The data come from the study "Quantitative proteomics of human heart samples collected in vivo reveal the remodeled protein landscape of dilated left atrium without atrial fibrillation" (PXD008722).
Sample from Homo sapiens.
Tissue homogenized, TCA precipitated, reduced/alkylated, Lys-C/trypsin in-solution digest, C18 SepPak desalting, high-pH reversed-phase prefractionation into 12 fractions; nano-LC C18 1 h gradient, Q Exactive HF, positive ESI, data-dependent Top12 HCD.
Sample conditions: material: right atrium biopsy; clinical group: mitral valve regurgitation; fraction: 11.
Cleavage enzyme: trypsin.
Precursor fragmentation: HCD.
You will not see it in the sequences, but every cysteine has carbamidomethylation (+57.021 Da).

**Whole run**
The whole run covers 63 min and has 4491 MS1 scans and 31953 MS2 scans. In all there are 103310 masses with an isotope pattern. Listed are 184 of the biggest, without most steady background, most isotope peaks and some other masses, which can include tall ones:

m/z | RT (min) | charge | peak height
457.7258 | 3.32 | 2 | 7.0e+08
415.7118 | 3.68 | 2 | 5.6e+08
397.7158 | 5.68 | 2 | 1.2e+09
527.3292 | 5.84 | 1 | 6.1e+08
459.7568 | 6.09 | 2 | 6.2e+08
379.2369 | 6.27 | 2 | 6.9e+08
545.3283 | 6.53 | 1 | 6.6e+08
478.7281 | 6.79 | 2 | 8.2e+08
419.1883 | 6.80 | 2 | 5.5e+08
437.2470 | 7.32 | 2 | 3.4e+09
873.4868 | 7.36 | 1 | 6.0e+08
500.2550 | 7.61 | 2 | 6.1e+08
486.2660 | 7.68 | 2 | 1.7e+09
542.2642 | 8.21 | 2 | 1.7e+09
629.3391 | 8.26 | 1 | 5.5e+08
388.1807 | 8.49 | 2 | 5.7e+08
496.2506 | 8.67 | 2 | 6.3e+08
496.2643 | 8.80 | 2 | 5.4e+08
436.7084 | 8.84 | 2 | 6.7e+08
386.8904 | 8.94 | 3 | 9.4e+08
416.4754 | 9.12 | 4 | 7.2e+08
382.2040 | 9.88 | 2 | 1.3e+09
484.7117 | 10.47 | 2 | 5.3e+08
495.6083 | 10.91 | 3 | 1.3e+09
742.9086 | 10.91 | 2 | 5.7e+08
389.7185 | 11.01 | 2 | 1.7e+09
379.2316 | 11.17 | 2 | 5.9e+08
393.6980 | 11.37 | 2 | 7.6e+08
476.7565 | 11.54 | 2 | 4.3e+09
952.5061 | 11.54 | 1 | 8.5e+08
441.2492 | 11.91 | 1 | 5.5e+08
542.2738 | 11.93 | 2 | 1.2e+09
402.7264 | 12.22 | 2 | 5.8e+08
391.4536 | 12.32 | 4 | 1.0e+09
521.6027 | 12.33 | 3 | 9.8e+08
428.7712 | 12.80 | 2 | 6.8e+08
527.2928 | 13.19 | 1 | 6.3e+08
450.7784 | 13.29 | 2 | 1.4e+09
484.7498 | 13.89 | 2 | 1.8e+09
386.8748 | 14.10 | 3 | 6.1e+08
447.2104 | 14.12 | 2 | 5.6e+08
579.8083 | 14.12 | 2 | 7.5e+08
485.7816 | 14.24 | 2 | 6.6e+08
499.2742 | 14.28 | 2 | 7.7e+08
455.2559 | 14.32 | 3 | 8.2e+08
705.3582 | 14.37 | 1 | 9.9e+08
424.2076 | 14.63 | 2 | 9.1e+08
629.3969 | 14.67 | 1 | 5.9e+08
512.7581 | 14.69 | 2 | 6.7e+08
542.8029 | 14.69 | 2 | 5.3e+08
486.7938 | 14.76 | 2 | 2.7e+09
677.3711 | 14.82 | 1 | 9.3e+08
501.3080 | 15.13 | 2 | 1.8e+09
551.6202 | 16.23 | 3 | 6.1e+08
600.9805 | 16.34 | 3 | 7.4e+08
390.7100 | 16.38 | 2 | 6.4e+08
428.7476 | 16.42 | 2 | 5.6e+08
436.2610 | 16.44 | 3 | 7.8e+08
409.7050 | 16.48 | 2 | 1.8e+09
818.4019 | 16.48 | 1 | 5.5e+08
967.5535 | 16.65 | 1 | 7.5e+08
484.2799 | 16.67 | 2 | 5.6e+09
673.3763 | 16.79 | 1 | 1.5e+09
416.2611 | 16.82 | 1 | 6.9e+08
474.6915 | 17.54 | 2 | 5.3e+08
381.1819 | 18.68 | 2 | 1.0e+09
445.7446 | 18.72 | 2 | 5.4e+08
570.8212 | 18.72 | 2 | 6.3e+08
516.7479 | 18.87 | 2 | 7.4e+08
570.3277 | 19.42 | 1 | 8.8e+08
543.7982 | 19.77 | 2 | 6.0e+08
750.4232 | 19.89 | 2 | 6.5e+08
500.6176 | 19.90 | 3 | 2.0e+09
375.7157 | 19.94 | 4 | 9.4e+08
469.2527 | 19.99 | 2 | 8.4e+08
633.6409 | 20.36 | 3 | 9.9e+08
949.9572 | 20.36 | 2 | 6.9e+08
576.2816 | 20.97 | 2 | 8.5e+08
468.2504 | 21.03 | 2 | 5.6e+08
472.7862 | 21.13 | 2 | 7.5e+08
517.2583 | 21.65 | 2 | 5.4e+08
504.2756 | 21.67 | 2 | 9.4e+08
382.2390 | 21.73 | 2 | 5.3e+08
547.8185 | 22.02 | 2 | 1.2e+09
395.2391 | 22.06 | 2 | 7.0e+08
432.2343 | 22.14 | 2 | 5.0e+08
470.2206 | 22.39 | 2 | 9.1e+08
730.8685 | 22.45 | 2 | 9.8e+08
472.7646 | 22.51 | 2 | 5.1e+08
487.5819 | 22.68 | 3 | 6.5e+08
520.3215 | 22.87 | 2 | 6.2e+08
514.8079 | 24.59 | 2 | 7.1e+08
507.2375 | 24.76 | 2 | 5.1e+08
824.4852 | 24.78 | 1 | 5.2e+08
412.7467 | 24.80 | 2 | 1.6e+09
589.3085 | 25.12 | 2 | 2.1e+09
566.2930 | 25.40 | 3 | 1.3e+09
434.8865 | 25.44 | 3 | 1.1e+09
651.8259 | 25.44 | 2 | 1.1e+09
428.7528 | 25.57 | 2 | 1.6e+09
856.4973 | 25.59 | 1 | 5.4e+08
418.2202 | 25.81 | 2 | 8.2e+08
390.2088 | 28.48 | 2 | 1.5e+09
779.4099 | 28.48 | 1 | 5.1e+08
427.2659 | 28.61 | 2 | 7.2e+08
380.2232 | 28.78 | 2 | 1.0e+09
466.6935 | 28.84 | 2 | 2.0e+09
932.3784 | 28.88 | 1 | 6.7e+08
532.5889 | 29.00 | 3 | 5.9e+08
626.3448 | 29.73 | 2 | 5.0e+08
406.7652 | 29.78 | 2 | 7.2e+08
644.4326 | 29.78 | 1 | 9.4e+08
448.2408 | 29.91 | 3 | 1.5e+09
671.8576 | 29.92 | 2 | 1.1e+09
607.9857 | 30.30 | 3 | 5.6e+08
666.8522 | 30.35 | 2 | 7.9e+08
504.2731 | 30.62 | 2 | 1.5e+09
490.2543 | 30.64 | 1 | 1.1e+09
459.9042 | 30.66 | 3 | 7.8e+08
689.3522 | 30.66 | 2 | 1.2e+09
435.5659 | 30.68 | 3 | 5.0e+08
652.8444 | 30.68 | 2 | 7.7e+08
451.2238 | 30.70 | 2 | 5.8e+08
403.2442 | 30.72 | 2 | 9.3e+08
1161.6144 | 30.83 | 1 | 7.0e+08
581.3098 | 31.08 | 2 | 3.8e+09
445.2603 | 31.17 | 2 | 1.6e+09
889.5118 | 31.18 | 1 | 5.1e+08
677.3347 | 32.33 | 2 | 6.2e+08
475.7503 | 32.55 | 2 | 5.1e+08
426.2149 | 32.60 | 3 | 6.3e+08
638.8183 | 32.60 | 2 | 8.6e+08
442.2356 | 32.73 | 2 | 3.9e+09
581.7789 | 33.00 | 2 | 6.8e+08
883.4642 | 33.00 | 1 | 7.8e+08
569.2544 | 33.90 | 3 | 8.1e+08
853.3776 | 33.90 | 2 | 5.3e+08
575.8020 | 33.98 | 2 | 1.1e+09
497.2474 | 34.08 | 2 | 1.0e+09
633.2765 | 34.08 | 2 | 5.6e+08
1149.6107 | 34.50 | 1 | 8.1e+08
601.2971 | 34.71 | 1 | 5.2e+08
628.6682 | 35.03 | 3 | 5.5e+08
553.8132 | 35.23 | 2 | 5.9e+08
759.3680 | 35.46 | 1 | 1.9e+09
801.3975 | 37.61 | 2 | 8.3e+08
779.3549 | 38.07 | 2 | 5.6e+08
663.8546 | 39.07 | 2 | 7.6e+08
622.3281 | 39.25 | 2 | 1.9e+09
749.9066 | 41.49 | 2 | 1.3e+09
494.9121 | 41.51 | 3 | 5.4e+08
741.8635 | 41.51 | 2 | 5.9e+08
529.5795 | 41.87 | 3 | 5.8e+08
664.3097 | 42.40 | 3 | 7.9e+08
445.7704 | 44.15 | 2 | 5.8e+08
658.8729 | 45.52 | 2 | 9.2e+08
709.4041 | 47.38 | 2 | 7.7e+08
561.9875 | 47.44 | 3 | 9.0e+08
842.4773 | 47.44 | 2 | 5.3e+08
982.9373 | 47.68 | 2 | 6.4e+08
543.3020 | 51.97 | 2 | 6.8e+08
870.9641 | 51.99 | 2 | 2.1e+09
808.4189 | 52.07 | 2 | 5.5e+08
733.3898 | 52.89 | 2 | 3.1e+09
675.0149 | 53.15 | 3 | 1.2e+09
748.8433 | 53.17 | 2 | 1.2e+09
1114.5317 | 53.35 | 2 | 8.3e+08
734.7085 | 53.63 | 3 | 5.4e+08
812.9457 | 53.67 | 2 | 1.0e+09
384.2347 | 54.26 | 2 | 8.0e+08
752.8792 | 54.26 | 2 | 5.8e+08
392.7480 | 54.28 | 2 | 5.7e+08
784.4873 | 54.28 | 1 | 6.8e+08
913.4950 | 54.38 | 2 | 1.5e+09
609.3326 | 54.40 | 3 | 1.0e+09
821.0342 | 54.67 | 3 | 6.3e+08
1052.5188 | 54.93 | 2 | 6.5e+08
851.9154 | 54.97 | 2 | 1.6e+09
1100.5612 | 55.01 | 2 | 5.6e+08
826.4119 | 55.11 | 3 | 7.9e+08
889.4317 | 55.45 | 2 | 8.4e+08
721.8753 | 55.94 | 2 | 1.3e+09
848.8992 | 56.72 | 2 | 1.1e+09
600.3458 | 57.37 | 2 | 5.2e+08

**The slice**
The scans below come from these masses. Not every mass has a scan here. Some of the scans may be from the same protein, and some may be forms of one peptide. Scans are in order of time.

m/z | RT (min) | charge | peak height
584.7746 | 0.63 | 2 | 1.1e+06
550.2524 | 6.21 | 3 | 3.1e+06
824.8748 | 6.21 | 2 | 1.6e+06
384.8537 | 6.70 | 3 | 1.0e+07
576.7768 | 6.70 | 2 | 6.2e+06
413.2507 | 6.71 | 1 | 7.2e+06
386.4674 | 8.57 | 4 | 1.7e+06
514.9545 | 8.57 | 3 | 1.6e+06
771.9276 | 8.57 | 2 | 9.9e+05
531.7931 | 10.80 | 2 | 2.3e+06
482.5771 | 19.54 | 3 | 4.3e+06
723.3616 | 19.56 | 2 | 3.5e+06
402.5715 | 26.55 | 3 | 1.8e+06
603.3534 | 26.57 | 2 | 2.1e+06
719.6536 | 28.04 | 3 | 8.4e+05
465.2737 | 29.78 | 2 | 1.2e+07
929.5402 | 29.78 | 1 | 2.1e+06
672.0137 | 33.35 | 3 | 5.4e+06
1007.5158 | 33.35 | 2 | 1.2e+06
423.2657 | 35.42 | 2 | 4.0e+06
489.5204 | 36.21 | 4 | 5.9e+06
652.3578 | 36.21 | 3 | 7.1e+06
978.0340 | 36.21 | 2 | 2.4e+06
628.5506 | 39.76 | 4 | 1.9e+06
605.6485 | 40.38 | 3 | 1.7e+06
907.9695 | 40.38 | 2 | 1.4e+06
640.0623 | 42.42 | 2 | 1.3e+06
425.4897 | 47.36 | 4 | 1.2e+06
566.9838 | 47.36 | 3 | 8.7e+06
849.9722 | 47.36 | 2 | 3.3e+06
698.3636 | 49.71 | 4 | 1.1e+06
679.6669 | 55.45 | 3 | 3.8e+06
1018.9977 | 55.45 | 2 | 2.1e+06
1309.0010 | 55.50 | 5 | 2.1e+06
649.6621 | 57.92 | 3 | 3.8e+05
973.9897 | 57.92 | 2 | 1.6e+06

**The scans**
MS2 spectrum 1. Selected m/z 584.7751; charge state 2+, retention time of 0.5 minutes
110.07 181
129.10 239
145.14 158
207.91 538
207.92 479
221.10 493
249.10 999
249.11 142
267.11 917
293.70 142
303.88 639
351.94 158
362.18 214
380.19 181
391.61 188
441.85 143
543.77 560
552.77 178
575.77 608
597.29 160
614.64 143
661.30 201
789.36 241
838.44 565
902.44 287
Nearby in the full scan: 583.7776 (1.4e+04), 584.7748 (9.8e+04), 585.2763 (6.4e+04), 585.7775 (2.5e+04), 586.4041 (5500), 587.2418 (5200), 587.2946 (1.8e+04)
Peptide call: EHLQHM(ox)TEK (40%)
Source protein: Succinate dehydrogenase assembly factor 2, mitochondrial (SDHAF2, Q9NX18), if the peptide is right
Fragment assignments:
661.30  y5
789.36  y6
902.44  y7
267.11  b2
380.19  b3
129.10  y1-H2O
597.29  y5-CH4SO
838.44  y7-CH4SO
249.10  b2-H2O
362.18  b3-H2O
552.77  parent-CH4SO 2+
575.77  parent-H2O 2+
110.07  Imm-H

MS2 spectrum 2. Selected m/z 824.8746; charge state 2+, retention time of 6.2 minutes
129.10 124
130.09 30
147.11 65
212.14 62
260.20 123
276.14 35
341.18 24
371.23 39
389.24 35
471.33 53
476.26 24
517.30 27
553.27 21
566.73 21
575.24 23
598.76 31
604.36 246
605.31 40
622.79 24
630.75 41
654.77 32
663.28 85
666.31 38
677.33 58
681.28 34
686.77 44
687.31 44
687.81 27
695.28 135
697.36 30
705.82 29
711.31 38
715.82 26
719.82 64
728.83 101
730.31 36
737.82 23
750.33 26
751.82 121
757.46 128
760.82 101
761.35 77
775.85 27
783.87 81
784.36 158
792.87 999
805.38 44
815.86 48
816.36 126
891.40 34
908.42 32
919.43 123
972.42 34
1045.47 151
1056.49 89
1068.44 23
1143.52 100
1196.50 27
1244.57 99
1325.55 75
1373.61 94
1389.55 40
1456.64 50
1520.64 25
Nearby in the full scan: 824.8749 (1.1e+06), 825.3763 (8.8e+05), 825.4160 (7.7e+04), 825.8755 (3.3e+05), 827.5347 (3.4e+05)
Peptide call: KM(ox)ETSHNQCQELK (99%)
Source protein: CAP-Gly domain-containing linker protein 1 (CLIP1, P30622)
Fragment assignments:
147.11  y1
260.20  y2
389.24  y3
517.30  y4
677.33  y5
805.38  y6
919.43  y7
1056.49  y8
1143.52  y9
1244.57  y10
622.79  y10 2+
1373.61  y11
687.31  y11 2+
1520.64  y12
760.82  y12 2+
276.14  b2
730.31  b6
972.42  b8
566.73  b9 2+
630.75  b10 2+
1389.55  b11
695.28  b11 2+
751.82  b12 2+
129.10  y1-H2O
130.09  y1-NH3
371.23  y3-H2O
1456.64  y12-CH4SO
728.83  y12-CH4SO 2+
212.14  b2-CH4SO
341.18  b3-CH4SO
575.24  b5-H2O
666.31  b6-CH4SO
908.42  b8-CH4SO
1196.50  b10-CH4SO
1325.55  b11-CH4SO
686.77  b11-NH3 2+
792.87  parent-CH4SO 2+
815.86  parent-H2O 2+
816.36  parent-NH3 2+

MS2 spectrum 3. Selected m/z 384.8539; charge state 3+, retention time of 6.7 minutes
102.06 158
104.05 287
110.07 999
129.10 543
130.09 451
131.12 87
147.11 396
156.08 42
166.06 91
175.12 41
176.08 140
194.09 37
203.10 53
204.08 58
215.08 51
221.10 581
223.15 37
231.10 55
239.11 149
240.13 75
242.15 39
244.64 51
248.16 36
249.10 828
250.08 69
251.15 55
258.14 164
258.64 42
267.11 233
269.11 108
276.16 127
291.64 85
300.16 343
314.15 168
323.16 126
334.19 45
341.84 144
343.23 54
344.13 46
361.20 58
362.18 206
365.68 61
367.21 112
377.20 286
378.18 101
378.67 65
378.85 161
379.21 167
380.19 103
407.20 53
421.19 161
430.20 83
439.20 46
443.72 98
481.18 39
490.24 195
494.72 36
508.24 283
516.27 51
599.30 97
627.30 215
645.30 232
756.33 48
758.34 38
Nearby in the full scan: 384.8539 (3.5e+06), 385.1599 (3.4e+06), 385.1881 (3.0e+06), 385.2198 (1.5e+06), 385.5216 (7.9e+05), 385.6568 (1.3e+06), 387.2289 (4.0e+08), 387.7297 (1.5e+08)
Peptide call: EHLQHMTEK (99%)
Source protein: Succinate dehydrogenase assembly factor 2, mitochondrial (SDHAF2, Q9NX18)
Fragment assignments:
147.11  y1
276.16  y2
377.20  y3
443.72  y7 2+
341.84  y8 3+
267.11  b2
380.19  b3
508.24  b4
645.30  b5
323.16  b5 2+
439.20  b7 2+
129.10  y1-H2O
130.09  y1-NH3
258.14  y2-H2O
756.33  y6-NH3
378.18  y6-H2O 2+
378.67  y6-NH3 2+
249.10  b2-H2O
362.18  b3-H2O
490.24  b4-H2O
627.30  b5-H2O
314.15  b5-H2O 2+
758.34  b6-H2O
430.20  b7-H2O 2+
494.72  b8-H2O 2+
102.06  a1
239.11  a2
378.85  parent-H2O 3+
203.10  internal TE-CO
223.15  internal HL-CO
231.10  internal TE
242.15  internal LQ
251.15  internal HL
269.11  internal HM
379.21  internal HLQ
516.27  internal HLQH
104.05  Imm-M
110.07  Imm-H

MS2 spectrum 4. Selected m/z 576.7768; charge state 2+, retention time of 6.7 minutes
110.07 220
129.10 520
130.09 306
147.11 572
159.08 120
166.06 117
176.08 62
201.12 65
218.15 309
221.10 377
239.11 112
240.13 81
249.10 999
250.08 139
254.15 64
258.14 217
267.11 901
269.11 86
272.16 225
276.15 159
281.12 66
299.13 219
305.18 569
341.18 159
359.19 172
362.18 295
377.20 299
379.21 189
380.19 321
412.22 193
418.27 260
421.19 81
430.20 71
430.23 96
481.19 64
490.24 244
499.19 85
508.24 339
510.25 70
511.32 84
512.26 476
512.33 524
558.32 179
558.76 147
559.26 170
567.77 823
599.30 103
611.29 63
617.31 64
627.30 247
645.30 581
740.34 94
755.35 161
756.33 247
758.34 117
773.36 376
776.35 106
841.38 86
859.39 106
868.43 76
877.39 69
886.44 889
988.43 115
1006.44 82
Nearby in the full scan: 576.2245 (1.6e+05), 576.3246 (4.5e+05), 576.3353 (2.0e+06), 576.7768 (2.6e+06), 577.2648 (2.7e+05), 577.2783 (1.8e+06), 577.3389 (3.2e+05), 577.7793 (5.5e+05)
Same neutral mass as scan 3, at another charge and at about the same time. Recurring here: that scan's b2, b3, b5, y1, y2 and y3.
Peptide call: EHLQHMTEK (99%)
Source protein: Succinate dehydrogenase assembly factor 2, mitochondrial (SDHAF2, Q9NX18)
Fragment assignments:
147.11  y1
276.15  y2
377.20  y3
773.36  y6
886.44  y7
512.26  y8 2+
267.11  b2
380.19  b3
645.30  b5
776.35  b6
877.39  b7
1006.44  b8
129.10  y1-H2O
130.09  y1-NH3
258.14  y2-H2O
359.19  y3-H2O
755.35  y6-H2O
756.33  y6-NH3
868.43  y7-H2O
249.10  b2-H2O
362.18  b3-H2O
490.24  b4-H2O
627.30  b5-H2O
758.34  b6-H2O
859.39  b7-H2O
430.20  b7-H2O 2+
988.43  b8-H2O
239.11  a2
617.31  a5
567.77  parent-H2O 2+
269.11  internal HM
379.21  internal HLQ
499.19  internal HMTE
510.25  internal LQHM
110.07  Imm-H

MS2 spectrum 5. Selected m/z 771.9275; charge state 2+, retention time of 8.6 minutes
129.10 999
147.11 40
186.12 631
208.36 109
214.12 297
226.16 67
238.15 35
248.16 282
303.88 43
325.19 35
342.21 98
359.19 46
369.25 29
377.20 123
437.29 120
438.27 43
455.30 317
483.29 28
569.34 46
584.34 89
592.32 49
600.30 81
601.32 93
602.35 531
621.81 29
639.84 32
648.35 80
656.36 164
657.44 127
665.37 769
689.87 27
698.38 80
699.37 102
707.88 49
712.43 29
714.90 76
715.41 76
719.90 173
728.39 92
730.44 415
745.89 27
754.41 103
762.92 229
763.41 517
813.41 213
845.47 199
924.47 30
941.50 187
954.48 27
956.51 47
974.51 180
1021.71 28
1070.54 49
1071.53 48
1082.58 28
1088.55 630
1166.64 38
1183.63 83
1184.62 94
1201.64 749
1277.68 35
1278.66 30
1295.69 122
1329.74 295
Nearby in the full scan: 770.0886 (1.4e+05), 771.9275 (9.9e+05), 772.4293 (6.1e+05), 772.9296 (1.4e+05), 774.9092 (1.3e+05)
Peptide call: NVKLNEDKPKETK (99%)
Source protein: Peptidyl-prolyl cis-trans isomerase FKBP3 (FKBP3, Q00688)
Fragment assignments:
147.11  y1
248.16  y2
377.20  y3
602.35  y5
730.44  y6
845.47  y7
974.51  y8
1088.55  y9
1201.64  y10
601.32  y10 2+
1329.74  y11
665.37  y11 2+
714.90  y12 2+
214.12  b2
342.21  b3
455.30  b4
569.34  b5
698.38  b6
813.41  b7
941.50  b8
1166.64  b10
1295.69  b11
648.35  b11 2+
129.10  y1-H2O
359.19  y3-H2O
584.34  y5-H2O
712.43  y6-H2O
956.51  y8-H2O
1070.54  y9-H2O
1071.53  y9-NH3
1183.63  y10-H2O
592.32  y10-H2O 2+
656.36  y11-H2O 2+
325.19  b3-NH3
437.29  b4-H2O
438.27  b4-NH3
924.47  b8-NH3
1277.68  b11-H2O
1278.66  b11-NH3
689.87  b12-H2O 2+
186.12  a2
762.92  parent-H2O 2+
763.41  parent-NH3 2+
226.16  internal KP
483.29  internal KPKE
715.41  y12 2+ M+1

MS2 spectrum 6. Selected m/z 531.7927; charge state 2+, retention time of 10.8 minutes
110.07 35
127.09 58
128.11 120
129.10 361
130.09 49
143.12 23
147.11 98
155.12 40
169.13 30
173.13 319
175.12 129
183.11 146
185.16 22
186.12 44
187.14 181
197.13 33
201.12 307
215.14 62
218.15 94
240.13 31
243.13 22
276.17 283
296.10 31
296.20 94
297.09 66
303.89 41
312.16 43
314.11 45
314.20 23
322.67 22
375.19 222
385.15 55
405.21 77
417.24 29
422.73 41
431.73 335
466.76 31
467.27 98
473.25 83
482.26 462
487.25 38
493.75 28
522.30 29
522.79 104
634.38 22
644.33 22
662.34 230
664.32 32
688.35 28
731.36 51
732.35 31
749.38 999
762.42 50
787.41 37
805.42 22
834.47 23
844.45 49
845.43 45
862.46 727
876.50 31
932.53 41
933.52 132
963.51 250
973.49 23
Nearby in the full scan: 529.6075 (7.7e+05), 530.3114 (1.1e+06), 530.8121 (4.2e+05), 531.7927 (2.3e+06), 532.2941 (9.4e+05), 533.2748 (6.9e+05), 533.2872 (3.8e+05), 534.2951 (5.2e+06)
Peptide call: VTLSEKETR (99%)
Source protein: Phosphorylase b kinase gamma catalytic chain, skeletal muscle/heart isoform (PHKG1, Q16816)
Fragment assignments:
175.12  y1
276.17  y2
405.21  y3
662.34  y5
749.38  y6
375.19  y6 2+
862.46  y7
431.73  y7 2+
963.51  y8
482.26  y8 2+
201.12  b2
314.20  b3
787.41  b7
644.33  y5-H2O
322.67  y5-H2O 2+
731.36  y6-H2O
732.35  y6-NH3
844.45  y7-H2O
845.43  y7-NH3
422.73  y7-H2O 2+
473.25  y8-H2O 2+
183.11  b2-H2O
296.20  b3-H2O
173.13  a2
522.79  parent-H2O 2+
187.14  internal TL-CO
197.13  internal TL-H2O
215.14  internal TL

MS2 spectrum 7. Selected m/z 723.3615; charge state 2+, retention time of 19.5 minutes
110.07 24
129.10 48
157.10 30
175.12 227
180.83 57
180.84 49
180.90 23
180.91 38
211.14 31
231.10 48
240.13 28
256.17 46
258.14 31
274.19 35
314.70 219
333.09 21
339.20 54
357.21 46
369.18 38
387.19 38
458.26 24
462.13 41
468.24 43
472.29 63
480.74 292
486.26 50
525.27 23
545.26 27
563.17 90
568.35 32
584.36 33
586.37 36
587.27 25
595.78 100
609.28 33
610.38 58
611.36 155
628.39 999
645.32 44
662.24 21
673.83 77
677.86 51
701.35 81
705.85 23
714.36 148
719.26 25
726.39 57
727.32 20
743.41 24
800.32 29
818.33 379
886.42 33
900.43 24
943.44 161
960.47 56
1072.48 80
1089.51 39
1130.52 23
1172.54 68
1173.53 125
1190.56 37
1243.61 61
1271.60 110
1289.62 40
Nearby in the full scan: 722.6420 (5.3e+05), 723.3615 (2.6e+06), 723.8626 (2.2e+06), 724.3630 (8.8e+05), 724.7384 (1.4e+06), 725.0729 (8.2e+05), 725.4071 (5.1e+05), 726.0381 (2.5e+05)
Peptide call: VGVTEGCDPTRVR (99%)
Source protein: Filamin-C (FLNC, Q14315)
Fragment assignments:
175.12  y1
274.19  y2
628.39  y5
743.41  y6
960.47  y8
480.74  y8 2+
1089.51  y9
545.26  y9 2+
1190.56  y10
595.78  y10 2+
1289.62  y11
645.32  y11 2+
673.83  y12 2+
157.10  b2
256.17  b3
357.21  b4
486.26  b5
818.33  b8
1172.54  b11
1271.60  b12
610.38  y5-H2O
611.36  y5-NH3
726.39  y6-NH3
886.42  y7-NH3
943.44  y8-NH3
1072.48  y9-NH3
1173.53  y10-NH3
587.27  y10-NH3 2+
339.20  b4-H2O
468.24  b5-H2O
525.27  b6-H2O
800.32  b8-H2O
129.10  a2
458.26  a5
1243.61  a12
714.36  parent-H2O 2+
231.10  internal TE
240.13  internal GVT-H2O
258.14  internal GVT
333.09  internal GCD
387.19  internal GVTE
462.13  internal EGCD

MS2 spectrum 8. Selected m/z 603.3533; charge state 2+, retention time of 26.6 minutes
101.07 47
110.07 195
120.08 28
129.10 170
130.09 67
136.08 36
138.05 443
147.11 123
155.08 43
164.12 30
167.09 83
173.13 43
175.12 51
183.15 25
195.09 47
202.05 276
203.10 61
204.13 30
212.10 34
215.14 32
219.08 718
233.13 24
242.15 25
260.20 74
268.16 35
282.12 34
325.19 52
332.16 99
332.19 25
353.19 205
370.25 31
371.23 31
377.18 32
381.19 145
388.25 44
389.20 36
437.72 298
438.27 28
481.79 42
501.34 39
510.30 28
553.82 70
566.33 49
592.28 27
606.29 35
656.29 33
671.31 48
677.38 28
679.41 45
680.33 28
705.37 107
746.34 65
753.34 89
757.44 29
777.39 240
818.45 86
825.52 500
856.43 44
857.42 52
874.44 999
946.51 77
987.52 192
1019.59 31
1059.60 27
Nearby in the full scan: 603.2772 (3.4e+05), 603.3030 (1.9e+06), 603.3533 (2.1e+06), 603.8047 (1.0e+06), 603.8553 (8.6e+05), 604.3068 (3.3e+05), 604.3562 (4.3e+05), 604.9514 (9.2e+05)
Peptide call: VSGHPNIIQLK (99%)
Source protein: Phosphorylase b kinase gamma catalytic chain, skeletal muscle/heart isoform (PHKG1, Q16816)
Fragment assignments:
147.11  y1
260.20  y2
388.25  y3
501.34  y4
825.52  y7
481.79  y8 2+
1019.59  y9
510.30  y9 2+
553.82  y10 2+
381.19  b4
592.28  b6
705.37  b7
818.45  b8
946.51  b9
1059.60  b10
129.10  y1-H2O
130.09  y1-NH3
370.25  y3-H2O
371.23  y3-NH3
353.19  a4
282.12  internal SGH
325.19  internal PNI
438.27  internal PNII
679.41  internal PNIIQL
101.07  Imm-Q
110.07  Imm-H
Likely interfering peptide: AM(ox)LPPNSFQGK (2+), giving y2 204.13, b2 219.08, b3 332.16, y3 332.19, y6 680.33, y7 777.39, y8 874.44, y9 987.52

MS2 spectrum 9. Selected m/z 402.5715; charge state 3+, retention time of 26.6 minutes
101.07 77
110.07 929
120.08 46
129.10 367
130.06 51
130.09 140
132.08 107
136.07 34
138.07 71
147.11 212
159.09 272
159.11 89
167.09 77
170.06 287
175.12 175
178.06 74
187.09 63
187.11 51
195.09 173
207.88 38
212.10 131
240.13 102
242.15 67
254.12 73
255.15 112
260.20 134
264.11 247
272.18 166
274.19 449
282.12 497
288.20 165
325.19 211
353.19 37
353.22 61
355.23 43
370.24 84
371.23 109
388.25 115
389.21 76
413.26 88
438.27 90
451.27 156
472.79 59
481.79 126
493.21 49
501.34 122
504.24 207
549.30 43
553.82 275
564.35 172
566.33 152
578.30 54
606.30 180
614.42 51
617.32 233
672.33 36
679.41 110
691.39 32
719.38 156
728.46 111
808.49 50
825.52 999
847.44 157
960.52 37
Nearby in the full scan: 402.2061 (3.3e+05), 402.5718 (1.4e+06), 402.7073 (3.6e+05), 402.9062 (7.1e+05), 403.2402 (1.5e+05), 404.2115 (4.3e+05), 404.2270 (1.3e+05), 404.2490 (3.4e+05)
Same neutral mass as scan 8, at another charge and at about the same time. The peaks in common include scan 8's y1, y2, y3, y4, y7, y8 2+ and y10 2+.
Peptide call: VSGHPNIIQLK (99%)
Source protein: Phosphorylase b kinase gamma catalytic chain, skeletal muscle/heart isoform (PHKG1, Q16816)
Fragment assignments:
147.11  y1
260.20  y2
388.25  y3
501.34  y4
614.42  y5
728.46  y6
825.52  y7
413.26  y7 2+
481.79  y8 2+
553.82  y10 2+
187.11  b2
129.10  y1-H2O
130.09  y1-NH3
370.24  y3-H2O
371.23  y3-NH3
808.49  y7-NH3
159.11  a2
264.11  internal SGH-H2O
282.12  internal SGH
325.19  internal PNI
355.23  internal IIQ
438.27  internal PNII
566.33  internal PNIIQ
679.41  internal PNIIQL
101.07  Imm-Q
110.07  Imm-H

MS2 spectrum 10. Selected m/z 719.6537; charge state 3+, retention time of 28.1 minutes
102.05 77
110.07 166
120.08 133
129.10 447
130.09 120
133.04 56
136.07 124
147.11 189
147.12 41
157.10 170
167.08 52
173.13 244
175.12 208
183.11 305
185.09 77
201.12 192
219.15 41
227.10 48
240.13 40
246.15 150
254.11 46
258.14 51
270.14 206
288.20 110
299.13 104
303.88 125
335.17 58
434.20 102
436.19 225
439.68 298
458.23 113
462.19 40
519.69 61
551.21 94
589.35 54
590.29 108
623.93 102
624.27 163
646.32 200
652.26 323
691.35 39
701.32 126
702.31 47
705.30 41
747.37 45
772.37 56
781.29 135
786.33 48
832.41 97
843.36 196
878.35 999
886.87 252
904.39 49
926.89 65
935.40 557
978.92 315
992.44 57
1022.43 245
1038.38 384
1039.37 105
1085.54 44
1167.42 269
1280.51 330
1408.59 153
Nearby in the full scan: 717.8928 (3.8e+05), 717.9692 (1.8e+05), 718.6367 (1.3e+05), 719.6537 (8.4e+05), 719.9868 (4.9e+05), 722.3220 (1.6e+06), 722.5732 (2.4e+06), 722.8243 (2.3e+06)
Peptide call: LSSPSNYKLECPETDCEK (99%)
Source protein: Interferon-induced protein with tetratricopeptide repeats 5 (IFIT5, Q13325)
Fragment assignments:
147.11  y1
436.19  y3
551.21  y4
652.26  y5
781.29  y6
878.35  y7
439.68  y7 2+
1038.38  y8
519.69  y8 2+
1167.42  y9
1280.51  y10
1408.59  y11
786.33  y12 2+
843.36  y13 2+
886.87  y14 2+
935.40  y15 2+
623.93  y15 3+
978.92  y16 2+
1022.43  y17 2+
201.12  b2
129.10  y1-H2O
130.09  y1-NH3
258.14  y2-H2O
926.89  y15-NH3 2+
183.11  b2-H2O
270.14  b3-H2O
173.13  a2
157.10  internal SP-CO
167.08  internal SP-H2O
185.09  internal SP
227.10  internal PE
299.13  internal PSN
462.19  internal PSNY
590.29  internal PSNYK
102.05  Imm-E
133.04  Imm-C(cam)
136.07  Imm-Y
624.27  y15 3+ M+1

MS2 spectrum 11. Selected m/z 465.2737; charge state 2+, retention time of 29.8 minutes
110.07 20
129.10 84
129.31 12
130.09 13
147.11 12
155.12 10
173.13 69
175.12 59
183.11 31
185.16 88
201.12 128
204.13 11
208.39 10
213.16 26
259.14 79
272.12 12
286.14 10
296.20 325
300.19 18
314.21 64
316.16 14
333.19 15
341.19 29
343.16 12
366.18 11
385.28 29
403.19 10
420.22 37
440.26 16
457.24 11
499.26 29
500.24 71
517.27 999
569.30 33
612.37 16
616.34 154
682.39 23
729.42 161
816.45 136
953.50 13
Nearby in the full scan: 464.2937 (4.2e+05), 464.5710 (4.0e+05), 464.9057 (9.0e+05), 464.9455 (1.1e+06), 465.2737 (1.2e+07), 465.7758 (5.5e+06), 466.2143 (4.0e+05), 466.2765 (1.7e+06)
Peptide call: LSLVPSSAR (99%)
Source protein: FAD synthase (FLAD1, Q8NFF5)
Fragment assignments:
175.12  y1
333.19  y3
420.22  y4
517.27  y5
259.14  y5 2+
616.34  y6
729.42  y7
816.45  y8
201.12  b2
314.21  b3
316.16  y3-NH3
403.19  y4-NH3
499.26  y5-H2O
500.24  y5-NH3
183.11  b2-H2O
296.20  b3-H2O
173.13  a2
185.16  internal LV-CO
213.16  internal LV
272.12  internal PSS
300.19  internal SLV
343.16  internal PSSA

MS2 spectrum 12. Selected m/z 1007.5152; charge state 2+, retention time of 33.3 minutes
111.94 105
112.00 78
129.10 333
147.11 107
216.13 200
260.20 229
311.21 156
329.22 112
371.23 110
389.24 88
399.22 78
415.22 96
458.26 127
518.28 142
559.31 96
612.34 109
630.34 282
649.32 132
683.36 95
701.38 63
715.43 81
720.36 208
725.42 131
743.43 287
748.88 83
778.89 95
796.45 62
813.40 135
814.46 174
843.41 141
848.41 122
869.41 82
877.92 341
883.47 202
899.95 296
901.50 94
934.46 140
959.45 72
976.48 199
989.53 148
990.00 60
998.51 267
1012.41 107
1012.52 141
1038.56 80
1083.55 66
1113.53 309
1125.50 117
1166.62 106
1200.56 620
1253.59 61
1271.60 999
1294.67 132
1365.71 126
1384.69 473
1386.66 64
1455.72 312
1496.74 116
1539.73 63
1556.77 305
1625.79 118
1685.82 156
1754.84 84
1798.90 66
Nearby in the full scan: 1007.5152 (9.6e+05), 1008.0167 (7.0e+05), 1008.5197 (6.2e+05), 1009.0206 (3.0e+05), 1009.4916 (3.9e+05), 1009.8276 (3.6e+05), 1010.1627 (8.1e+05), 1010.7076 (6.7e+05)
Peptide call: SKLETAIASHQQAMEELK (99%)
Source protein: CAP-Gly domain-containing linker protein 1 (CLIP1, P30622)
Fragment assignments:
147.11  y1
260.20  y2
389.24  y3
518.28  y4
649.32  y5
720.36  y6
848.41  y7
976.48  y8
1113.53  y9
1200.56  y10
1271.60  y11
1384.69  y12
1455.72  y13
1556.77  y14
778.89  y14 2+
1685.82  y15
843.41  y15 2+
1798.90  y16
899.95  y16 2+
216.13  b2
329.22  b3
458.26  b4
559.31  b5
630.34  b6
743.43  b7
814.46  b8
901.50  b9
1038.56  b10
1166.62  b11
1294.67  b12
1365.71  b13
683.36  b13 2+
1496.74  b14
748.88  b14 2+
1625.79  b15
813.40  b15 2+
1754.84  b16
877.92  b16 2+
934.46  b17 2+
129.10  y1-H2O
371.23  y3-H2O
959.45  y8-NH3
1253.59  y11-H2O
311.21  b3-H2O
612.34  b6-H2O
725.42  b7-H2O
796.45  b8-H2O
869.41  b16-NH3 2+
715.43  a7
998.51  parent-H2O 2+
415.22  internal LETA

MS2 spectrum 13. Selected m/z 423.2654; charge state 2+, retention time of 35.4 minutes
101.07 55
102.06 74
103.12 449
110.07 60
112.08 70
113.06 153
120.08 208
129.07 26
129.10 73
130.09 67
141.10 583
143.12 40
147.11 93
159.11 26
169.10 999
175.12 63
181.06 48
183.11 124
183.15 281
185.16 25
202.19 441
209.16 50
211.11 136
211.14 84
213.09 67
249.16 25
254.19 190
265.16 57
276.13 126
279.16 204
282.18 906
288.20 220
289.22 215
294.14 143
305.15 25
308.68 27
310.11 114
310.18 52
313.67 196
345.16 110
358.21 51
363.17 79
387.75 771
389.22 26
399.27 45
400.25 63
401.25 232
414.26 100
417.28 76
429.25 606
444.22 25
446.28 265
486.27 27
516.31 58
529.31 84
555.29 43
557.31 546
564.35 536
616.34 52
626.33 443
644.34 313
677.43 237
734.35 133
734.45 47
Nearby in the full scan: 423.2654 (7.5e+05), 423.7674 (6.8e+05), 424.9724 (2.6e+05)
Peptide call: no confident match

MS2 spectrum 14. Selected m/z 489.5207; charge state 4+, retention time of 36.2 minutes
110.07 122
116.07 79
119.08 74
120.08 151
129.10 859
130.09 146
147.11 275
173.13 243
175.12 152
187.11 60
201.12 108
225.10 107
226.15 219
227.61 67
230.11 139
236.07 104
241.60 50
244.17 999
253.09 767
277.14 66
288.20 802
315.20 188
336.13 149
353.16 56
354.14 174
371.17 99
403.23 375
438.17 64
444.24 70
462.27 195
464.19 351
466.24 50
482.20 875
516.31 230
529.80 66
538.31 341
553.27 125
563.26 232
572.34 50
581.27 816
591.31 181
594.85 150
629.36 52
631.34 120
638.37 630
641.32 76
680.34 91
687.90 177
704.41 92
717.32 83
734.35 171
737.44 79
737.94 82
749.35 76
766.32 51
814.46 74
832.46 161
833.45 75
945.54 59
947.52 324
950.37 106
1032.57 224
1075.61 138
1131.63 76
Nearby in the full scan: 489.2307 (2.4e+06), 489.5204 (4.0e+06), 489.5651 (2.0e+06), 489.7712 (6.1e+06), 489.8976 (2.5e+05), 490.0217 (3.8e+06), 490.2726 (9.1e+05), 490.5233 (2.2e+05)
Peptide call: DHTQVVSLKDKLEFAPK (99%)
Source protein: Small integral membrane protein 12 (SMIM12, Q96EX1)
Fragment assignments:
147.11  y1
244.17  y2
315.20  y3
462.27  y4
591.31  y5
947.52  y8
1075.61  y9
538.31  y9 2+
594.85  y10 2+
638.37  y11 2+
687.90  y12 2+
737.44  y13 2+
253.09  b2
354.14  b3
482.20  b4
241.60  b4 2+
581.27  b5
680.34  b6
129.10  y1-H2O
130.09  y1-NH3
226.15  y2-H2O
529.80  y9-NH3 2+
629.36  y11-H2O 2+
336.13  b3-H2O
464.19  b4-H2O
563.26  b5-H2O
749.35  b7-H2O
225.10  a2
553.27  a5
173.13  internal SL-CO
187.11  internal VS
201.12  internal SL
230.11  internal TQ
444.24  internal SLKD
466.24  internal HTQV
110.07  Imm-H
120.08  Imm-F
737.94  y13 2+ M+1

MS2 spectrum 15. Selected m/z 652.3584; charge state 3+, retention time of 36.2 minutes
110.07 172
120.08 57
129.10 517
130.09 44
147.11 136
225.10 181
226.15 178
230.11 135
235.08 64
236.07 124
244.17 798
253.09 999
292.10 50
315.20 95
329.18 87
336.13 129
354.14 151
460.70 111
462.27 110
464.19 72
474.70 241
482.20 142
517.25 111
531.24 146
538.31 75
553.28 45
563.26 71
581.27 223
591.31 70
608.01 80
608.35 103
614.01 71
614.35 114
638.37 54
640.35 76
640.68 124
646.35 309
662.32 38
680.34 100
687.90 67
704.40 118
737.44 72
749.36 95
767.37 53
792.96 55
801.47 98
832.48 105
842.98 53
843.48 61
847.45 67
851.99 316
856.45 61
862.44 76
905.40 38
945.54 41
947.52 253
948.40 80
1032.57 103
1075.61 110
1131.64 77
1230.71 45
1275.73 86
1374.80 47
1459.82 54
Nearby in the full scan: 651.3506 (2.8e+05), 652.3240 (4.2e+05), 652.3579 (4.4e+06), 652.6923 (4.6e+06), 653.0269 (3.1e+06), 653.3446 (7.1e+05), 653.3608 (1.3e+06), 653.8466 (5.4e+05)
Same neutral mass as scan 14, in a different charge state and at about the same time. Recurring here: scan 14's y4, y5, y8, y9, y9 2+, y11 2+, y12 2+ and y13 2+.
Peptide call: DHTQVVSLKDKLEFAPK (99%)
Source protein: Small integral membrane protein 12 (SMIM12, Q96EX1)
Fragment assignments:
147.11  y1
244.17  y2
315.20  y3
462.27  y4
591.31  y5
832.48  y7
947.52  y8
1075.61  y9
538.31  y9 2+
1275.73  y11
638.37  y11 2+
1374.80  y12
687.90  y12 2+
737.44  y13 2+
801.47  y14 2+
851.99  y15 2+
614.01  y16 3+
253.09  b2
354.14  b3
482.20  b4
581.27  b5
680.34  b6
767.37  b7
856.45  b15 2+
129.10  y1-H2O
130.09  y1-NH3
226.15  y2-H2O
792.96  y14-NH3 2+
842.98  y15-H2O 2+
235.08  b2-H2O
336.13  b3-H2O
464.19  b4-H2O
563.26  b5-H2O
662.32  b6-H2O
749.36  b7-H2O
862.44  b8-H2O
847.45  b15-H2O 2+
225.10  a2
553.28  a5
646.35  parent-H2O 3+
230.11  internal TQ
329.18  internal TQV
110.07  Imm-H
120.08  Imm-F
614.35  y16 3+ M+1
843.48  y15-H2O 2+ M+1

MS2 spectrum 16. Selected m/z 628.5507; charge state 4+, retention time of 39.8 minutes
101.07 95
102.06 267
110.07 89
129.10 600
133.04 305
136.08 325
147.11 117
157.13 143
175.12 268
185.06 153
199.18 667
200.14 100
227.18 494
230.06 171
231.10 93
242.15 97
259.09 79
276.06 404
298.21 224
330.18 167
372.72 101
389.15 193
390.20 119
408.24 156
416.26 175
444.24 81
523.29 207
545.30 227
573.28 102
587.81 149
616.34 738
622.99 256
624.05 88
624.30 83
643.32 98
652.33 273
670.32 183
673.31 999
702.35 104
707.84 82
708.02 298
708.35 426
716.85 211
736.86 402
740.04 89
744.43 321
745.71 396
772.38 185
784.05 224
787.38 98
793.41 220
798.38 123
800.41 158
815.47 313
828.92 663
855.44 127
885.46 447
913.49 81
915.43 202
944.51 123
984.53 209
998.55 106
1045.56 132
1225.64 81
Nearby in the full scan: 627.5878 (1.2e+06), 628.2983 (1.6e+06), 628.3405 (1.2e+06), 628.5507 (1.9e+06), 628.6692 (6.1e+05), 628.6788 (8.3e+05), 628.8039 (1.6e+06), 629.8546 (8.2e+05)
Peptide call: none found

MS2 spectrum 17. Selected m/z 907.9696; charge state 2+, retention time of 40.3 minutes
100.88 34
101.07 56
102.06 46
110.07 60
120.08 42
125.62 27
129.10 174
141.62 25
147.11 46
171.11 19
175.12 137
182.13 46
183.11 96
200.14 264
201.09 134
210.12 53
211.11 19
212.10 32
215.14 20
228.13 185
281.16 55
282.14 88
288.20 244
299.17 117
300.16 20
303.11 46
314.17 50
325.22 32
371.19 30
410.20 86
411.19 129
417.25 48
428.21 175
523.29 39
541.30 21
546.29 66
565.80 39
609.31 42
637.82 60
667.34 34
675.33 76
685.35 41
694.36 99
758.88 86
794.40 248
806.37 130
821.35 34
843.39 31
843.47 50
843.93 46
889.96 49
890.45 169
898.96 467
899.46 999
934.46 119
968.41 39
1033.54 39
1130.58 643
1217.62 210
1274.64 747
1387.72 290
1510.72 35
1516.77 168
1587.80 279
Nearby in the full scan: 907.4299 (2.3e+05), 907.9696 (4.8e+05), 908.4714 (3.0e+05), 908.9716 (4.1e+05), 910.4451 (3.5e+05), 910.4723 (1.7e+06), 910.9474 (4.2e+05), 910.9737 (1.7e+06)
Peptide call: QVAELGSPVKMEEEIR (99%)
Source protein: Spondin-1 (SPON1, Q9HCB6)
Fragment assignments:
175.12  y1
288.20  y2
417.25  y3
546.29  y4
675.33  y5
806.37  y6
934.46  y7
1033.54  y8
1130.58  y9
565.80  y9 2+
1217.62  y10
609.31  y10 2+
1274.64  y11
637.82  y11 2+
1387.72  y12
694.36  y12 2+
1516.77  y13
758.88  y13 2+
1587.80  y14
794.40  y14 2+
843.93  y15 2+
228.13  b2
299.17  b3
428.21  b4
541.30  b5
685.35  b7
210.12  b2-H2O
211.11  b2-NH3
281.16  b3-H2O
282.14  b3-NH3
410.20  b4-H2O
411.19  b4-NH3
523.29  b5-H2O
667.34  b7-H2O
1510.72  b14-NH3
101.07  a1
200.14  a2
898.96  parent-H2O 2+
899.46  parent-NH3 2+
171.11  internal VA
201.09  internal AE
300.16  internal VAE
314.17  internal AEL
325.22  internal PVK
371.19  internal AELG
102.06  Imm-E

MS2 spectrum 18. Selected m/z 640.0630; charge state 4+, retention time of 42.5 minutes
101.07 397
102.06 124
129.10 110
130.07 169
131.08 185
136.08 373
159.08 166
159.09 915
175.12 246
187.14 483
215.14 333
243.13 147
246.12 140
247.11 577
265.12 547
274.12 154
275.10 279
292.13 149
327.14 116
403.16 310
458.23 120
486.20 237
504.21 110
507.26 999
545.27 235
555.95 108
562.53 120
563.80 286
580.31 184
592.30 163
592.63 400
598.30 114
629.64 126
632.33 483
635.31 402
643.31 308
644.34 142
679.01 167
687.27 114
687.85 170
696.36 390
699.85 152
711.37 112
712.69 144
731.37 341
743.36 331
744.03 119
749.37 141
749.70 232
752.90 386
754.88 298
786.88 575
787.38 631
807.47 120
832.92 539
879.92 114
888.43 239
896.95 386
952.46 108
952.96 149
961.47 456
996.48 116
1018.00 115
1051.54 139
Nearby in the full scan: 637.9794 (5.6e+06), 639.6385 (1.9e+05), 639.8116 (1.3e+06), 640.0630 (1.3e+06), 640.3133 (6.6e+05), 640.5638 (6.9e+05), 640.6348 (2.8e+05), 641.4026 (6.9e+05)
Peptide call: EYQTLEQCLQHIPVNEENRR via the M+1 peak (99%)
Source protein: Peptide chain release factor 1, mitochondrial (MTRF1, O75570)
Fragment assignments:
175.12  y1
507.26  y8 2+
563.80  y9 2+
632.33  y10 2+
696.36  y11 2+
752.90  y12 2+
832.92  y13 2+
896.95  y14 2+
598.30  y14 3+
961.47  y15 2+
1018.00  y16 2+
679.01  y16 3+
712.69  y17 3+
635.31  b5
996.48  y8-NH3
687.85  y11-NH3 2+
888.43  y14-NH3 2+
952.46  y15-H2O 2+
952.96  y15-NH3 2+
275.10  b2-H2O
403.16  b3-H2O
504.21  b4-H2O
102.06  a1
265.12  a2
187.14  internal TL-CO
215.14  internal TL
243.13  internal LE
292.13  internal YQ
101.07  Imm-Q
136.08  Imm-Y

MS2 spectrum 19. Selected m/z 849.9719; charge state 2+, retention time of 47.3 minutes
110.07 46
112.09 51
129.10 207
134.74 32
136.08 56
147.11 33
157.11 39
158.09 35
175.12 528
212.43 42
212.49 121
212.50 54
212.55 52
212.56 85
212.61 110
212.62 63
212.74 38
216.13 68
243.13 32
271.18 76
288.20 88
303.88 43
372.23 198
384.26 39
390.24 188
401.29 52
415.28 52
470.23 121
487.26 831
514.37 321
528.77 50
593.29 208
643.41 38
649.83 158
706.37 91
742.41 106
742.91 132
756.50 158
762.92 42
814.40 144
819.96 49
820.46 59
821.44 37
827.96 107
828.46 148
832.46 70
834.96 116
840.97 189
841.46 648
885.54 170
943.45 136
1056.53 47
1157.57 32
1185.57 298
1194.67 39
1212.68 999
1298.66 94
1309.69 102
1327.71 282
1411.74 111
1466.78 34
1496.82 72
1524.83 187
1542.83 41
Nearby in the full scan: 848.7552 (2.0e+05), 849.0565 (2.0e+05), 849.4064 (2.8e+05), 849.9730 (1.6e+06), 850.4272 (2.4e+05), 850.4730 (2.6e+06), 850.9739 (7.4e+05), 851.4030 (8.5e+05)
Peptide call: SKRDPTEEIEILLR (99%)
Source protein: Ribosomal protein S6 kinase alpha-3 (RPS6KA3, P51812)
Fragment assignments:
175.12  y1
288.20  y2
401.29  y3
514.37  y4
643.41  y5
756.50  y6
885.54  y7
1212.68  y10
1327.71  y11
742.41  y12 2+
216.13  b2
372.23  b3
487.26  b4
814.40  b7
943.45  b8
1056.53  b9
528.77  b9 2+
1185.57  b10
593.29  b10 2+
1298.66  b11
649.83  b11 2+
1411.74  b12
706.37  b12 2+
1524.83  b13
762.92  b13 2+
157.11  y1-H2O
158.09  y1-NH3
271.18  y2-NH3
384.26  y3-NH3
1194.67  y10-H2O
1309.69  y11-H2O
1466.78  y12-NH3
470.23  b4-NH3
1496.82  a13
840.97  parent-H2O 2+
841.46  parent-NH3 2+
243.13  internal EI
112.09  Imm-R-NH3
742.91  y12 2+ M+1

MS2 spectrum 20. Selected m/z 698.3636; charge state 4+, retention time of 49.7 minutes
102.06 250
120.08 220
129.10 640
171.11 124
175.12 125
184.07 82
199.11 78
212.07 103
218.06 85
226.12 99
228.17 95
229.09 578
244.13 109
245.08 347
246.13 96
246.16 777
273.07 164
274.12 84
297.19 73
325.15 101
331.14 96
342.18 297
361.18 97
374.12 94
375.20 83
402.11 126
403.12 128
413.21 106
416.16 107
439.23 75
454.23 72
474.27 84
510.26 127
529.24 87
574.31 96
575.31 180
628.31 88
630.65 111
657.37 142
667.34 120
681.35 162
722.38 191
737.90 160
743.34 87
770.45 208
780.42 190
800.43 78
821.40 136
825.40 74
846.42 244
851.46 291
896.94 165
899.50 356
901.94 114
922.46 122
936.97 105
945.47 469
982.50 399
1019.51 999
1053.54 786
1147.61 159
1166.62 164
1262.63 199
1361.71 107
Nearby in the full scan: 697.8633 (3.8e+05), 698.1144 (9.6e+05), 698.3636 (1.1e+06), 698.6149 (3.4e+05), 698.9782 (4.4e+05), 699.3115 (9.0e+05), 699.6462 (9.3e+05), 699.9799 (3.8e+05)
Peptide call: VKAFGPGLEPTGCIVDKPAEFTIDAR via the M+2 peak (99%)
Source protein: Filamin-C (FLNC, Q14315)
Fragment assignments:
175.12  y1
246.16  y2
361.18  y3
474.27  y4
575.31  y5
722.38  y6
922.46  y8
1019.51  y9
510.26  y9 2+
1147.61  y10
574.31  y10 2+
1262.63  y11
1361.71  y12
681.35  y12 2+
737.90  y13 2+
846.42  y15 2+
896.94  y16 2+
945.47  y17 2+
630.65  y17 3+
228.17  b2
657.37  b7
770.45  b8
899.50  b9
171.11  internal GL
199.11  internal PT
218.06  internal GC
244.13  internal DK
246.13  internal CI-CO
274.12  internal CI
297.19  internal KPA
331.14  internal GCI
416.16  internal PTGC
529.24  internal PTGCI
628.31  internal PTGCIV
102.06  Imm-E
120.08  Imm-F

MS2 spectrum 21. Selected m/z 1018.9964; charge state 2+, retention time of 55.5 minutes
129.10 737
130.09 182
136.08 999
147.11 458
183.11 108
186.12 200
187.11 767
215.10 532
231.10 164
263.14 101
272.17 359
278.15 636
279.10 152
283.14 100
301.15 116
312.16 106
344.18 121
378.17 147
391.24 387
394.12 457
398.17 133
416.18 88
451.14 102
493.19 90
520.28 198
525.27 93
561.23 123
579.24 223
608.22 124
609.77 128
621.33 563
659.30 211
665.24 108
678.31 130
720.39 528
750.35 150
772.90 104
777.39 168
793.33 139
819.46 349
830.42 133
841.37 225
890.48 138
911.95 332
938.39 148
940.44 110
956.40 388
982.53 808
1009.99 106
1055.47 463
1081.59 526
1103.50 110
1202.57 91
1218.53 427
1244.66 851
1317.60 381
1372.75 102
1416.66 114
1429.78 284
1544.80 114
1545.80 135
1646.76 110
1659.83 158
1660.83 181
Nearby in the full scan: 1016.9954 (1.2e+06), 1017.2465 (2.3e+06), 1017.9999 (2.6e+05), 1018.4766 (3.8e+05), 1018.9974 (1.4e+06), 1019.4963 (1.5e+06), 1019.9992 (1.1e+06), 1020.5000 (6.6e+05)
Peptide call: DVYDDGKYVYVVTELMK (99%)
Source protein: Ribosomal protein S6 kinase alpha-3 (RPS6KA3, P51812)
Fragment assignments:
147.11  y1
278.15  y2
391.24  y3
520.28  y4
621.33  y5
720.39  y6
819.46  y7
982.53  y8
1081.59  y9
1244.66  y10
1372.75  y11
1429.78  y12
1544.80  y13
772.90  y13 2+
1659.83  y14
830.42  y14 2+
911.95  y15 2+
215.10  b2
378.17  b3
493.19  b4
608.22  b5
665.24  b6
793.33  b7
956.40  b8
1055.47  b9
1218.53  b10
609.77  b10 2+
1317.60  b11
659.30  b11 2+
1416.66  b12
1646.76  b14
129.10  y1-H2O
130.09  y1-NH3
938.39  b8-H2O
750.35  b13-H2O 2+
187.11  a2
1009.99  parent-H2O 2+
186.12  internal GK
231.10  internal TE
263.14  internal VY
279.10  internal YD
301.15  internal DGK
344.18  internal TEL
394.12  internal YDD
416.18  internal DDGK
451.14  internal YDDG
525.27  internal YVYV
136.08  Imm-Y
1545.80  y13 M+1
1660.83  y14 M+1

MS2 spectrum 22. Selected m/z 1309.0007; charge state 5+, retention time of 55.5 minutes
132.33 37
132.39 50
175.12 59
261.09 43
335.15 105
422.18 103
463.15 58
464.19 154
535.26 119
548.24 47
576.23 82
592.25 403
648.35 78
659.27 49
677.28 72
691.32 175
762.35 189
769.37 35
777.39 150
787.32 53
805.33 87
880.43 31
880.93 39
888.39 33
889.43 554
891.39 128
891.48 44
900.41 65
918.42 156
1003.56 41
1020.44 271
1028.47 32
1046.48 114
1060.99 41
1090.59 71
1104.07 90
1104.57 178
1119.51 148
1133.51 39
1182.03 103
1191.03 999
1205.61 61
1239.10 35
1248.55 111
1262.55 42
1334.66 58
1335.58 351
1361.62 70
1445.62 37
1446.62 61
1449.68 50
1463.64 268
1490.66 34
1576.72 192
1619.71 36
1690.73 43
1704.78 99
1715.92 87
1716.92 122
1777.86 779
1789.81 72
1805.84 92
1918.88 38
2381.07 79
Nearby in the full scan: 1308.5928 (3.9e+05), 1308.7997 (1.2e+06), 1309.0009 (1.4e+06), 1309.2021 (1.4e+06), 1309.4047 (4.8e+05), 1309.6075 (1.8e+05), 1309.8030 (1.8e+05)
Peptide call: no confident match

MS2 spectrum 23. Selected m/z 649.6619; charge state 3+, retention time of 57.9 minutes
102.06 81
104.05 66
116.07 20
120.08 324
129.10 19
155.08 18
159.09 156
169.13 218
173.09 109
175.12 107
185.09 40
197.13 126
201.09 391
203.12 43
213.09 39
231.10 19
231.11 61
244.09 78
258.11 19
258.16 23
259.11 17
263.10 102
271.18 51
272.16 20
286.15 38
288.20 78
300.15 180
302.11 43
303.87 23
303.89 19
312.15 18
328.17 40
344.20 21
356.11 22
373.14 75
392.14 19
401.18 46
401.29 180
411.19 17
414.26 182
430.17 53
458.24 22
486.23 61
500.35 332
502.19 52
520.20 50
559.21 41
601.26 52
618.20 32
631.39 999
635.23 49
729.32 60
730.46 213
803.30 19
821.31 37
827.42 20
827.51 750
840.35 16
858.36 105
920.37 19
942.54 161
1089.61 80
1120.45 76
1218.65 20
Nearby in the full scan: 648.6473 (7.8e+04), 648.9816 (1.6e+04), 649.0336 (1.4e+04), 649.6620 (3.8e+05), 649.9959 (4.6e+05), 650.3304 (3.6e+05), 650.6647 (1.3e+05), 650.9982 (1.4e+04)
Peptide call: AEVWDQEFDPVMVILR (99%)
Source protein: E3 ubiquitin-protein ligase UBR3 (UBR3, Q6ZT12)
Fragment assignments:
175.12  y1
288.20  y2
401.29  y3
500.35  y4
631.39  y5
730.46  y6
827.51  y7
414.26  y7 2+
942.54  y8
1089.61  y9
1218.65  y10
201.09  b2
300.15  b3
486.23  b4
601.26  b5
729.32  b6
858.36  b7
1120.45  b9
271.18  y2-NH3
840.35  b7-H2O
173.09  a2
272.16  a3
458.24  a4
169.13  internal PV-CO
185.09  internal DP-CO
197.13  internal PV
203.12  internal VM-CO
213.09  internal DP
231.11  internal VM
244.09  internal DQ
258.11  internal QE
258.16  internal VW-CO
263.10  internal FD
286.15  internal VW
302.11  internal WD
312.15  internal DPV
328.17  internal PVM
344.20  internal MVI
373.14  internal DQE
392.14  internal EFD
401.18  internal VWD
430.17  internal WDQ
520.20  internal DQEF
559.21  internal WDQE
102.06  Imm-E
104.05  Imm-M
120.08  Imm-F
159.09  Imm-W

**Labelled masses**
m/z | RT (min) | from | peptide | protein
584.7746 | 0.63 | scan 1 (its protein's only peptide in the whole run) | EHLQHM(ox)TEK (only a guess) | SDHAF2, if the peptide is right (rests on one peptide)
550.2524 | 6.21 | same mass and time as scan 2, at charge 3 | KM(ox)ETSHNQCQELK | CLIP1
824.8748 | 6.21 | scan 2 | KM(ox)ETSHNQCQELK | CLIP1
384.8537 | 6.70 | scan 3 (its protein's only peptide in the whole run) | EHLQHMTEK | SDHAF2 (rests on one peptide)
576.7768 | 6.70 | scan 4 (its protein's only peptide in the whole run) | EHLQHMTEK | SDHAF2 (rests on one peptide)
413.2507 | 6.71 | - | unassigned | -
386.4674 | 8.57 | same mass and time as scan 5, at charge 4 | NVKLNEDKPKETK | FKBP3
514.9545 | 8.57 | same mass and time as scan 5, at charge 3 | NVKLNEDKPKETK | FKBP3
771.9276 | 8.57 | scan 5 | NVKLNEDKPKETK | FKBP3
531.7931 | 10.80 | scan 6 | VTLSEKETR | PHKG1
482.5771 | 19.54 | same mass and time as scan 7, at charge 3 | VGVTEGCDPTRVR | FLNC
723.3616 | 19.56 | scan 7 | VGVTEGCDPTRVR | FLNC
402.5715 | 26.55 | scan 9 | VSGHPNIIQLK | PHKG1
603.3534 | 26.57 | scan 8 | VSGHPNIIQLK | PHKG1
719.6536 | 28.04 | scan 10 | LSSPSNYKLECPETDCEK | IFIT5
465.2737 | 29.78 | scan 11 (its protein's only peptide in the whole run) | LSLVPSSAR | FLAD1 (rests on one peptide)
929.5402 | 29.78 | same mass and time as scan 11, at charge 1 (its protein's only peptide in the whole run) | LSLVPSSAR | FLAD1 (rests on one peptide)
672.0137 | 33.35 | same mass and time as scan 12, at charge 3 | SKLETAIASHQQAMEELK | CLIP1
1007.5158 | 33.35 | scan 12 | SKLETAIASHQQAMEELK | CLIP1
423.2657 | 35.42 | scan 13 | unassigned | -
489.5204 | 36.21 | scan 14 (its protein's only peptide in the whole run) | DHTQVVSLKDKLEFAPK | SMIM12 (rests on one peptide)
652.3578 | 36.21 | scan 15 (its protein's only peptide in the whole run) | DHTQVVSLKDKLEFAPK | SMIM12 (rests on one peptide)
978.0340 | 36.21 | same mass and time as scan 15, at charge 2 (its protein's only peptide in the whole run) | DHTQVVSLKDKLEFAPK | SMIM12 (rests on one peptide)
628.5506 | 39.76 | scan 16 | unassigned | -
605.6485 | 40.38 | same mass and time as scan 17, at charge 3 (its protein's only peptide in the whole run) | QVAELGSPVKMEEEIR | SPON1 (rests on one peptide)
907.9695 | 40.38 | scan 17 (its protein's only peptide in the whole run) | QVAELGSPVKMEEEIR | SPON1 (rests on one peptide)
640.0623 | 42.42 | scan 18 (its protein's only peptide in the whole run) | EYQTLEQCLQHIPVNEENRR via the M+1 peak | MTRF1 (rests on one peptide)
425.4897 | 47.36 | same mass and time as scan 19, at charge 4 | SKRDPTEEIEILLR | RPS6KA3
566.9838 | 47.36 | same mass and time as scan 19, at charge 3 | SKRDPTEEIEILLR | RPS6KA3
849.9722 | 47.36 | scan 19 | SKRDPTEEIEILLR | RPS6KA3
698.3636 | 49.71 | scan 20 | VKAFGPGLEPTGCIVDKPAEFTIDAR via the M+2 peak | FLNC
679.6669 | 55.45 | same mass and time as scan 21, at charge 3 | DVYDDGKYVYVVTELMK | RPS6KA3
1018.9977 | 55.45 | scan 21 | DVYDDGKYVYVVTELMK | RPS6KA3
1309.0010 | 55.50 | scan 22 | unassigned | -
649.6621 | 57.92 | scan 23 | AEVWDQEFDPVMVILR | UBR3
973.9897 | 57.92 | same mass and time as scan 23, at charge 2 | AEVWDQEFDPVMVILR | UBR3

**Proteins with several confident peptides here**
- Scans 2 and 12: 2 peptides of CAP-Gly domain-containing linker protein 1 (CLIP1, P30622). These scans cover residues 625-642 and 1014-1026 of its 1438 residues.
- Scans 6, 8 and 9: 2 peptides of Phosphorylase b kinase gamma catalytic chain, skeletal muscle/heart isoform (PHKG1, Q16816). These scans cover residues 81-91 and 120-128 of its 387 residues.
- Scans 7 and 20: 2 peptides of Filamin-C (FLNC, Q14315). These scans cover residues 670-695 and 1342-1354 of its 2725 residues.
- Scans 19 and 21: 2 peptides of Ribosomal protein S6 kinase alpha-3 (RPS6KA3, P51812). These scans cover residues 456-469 and 481-497 of its 740 residues.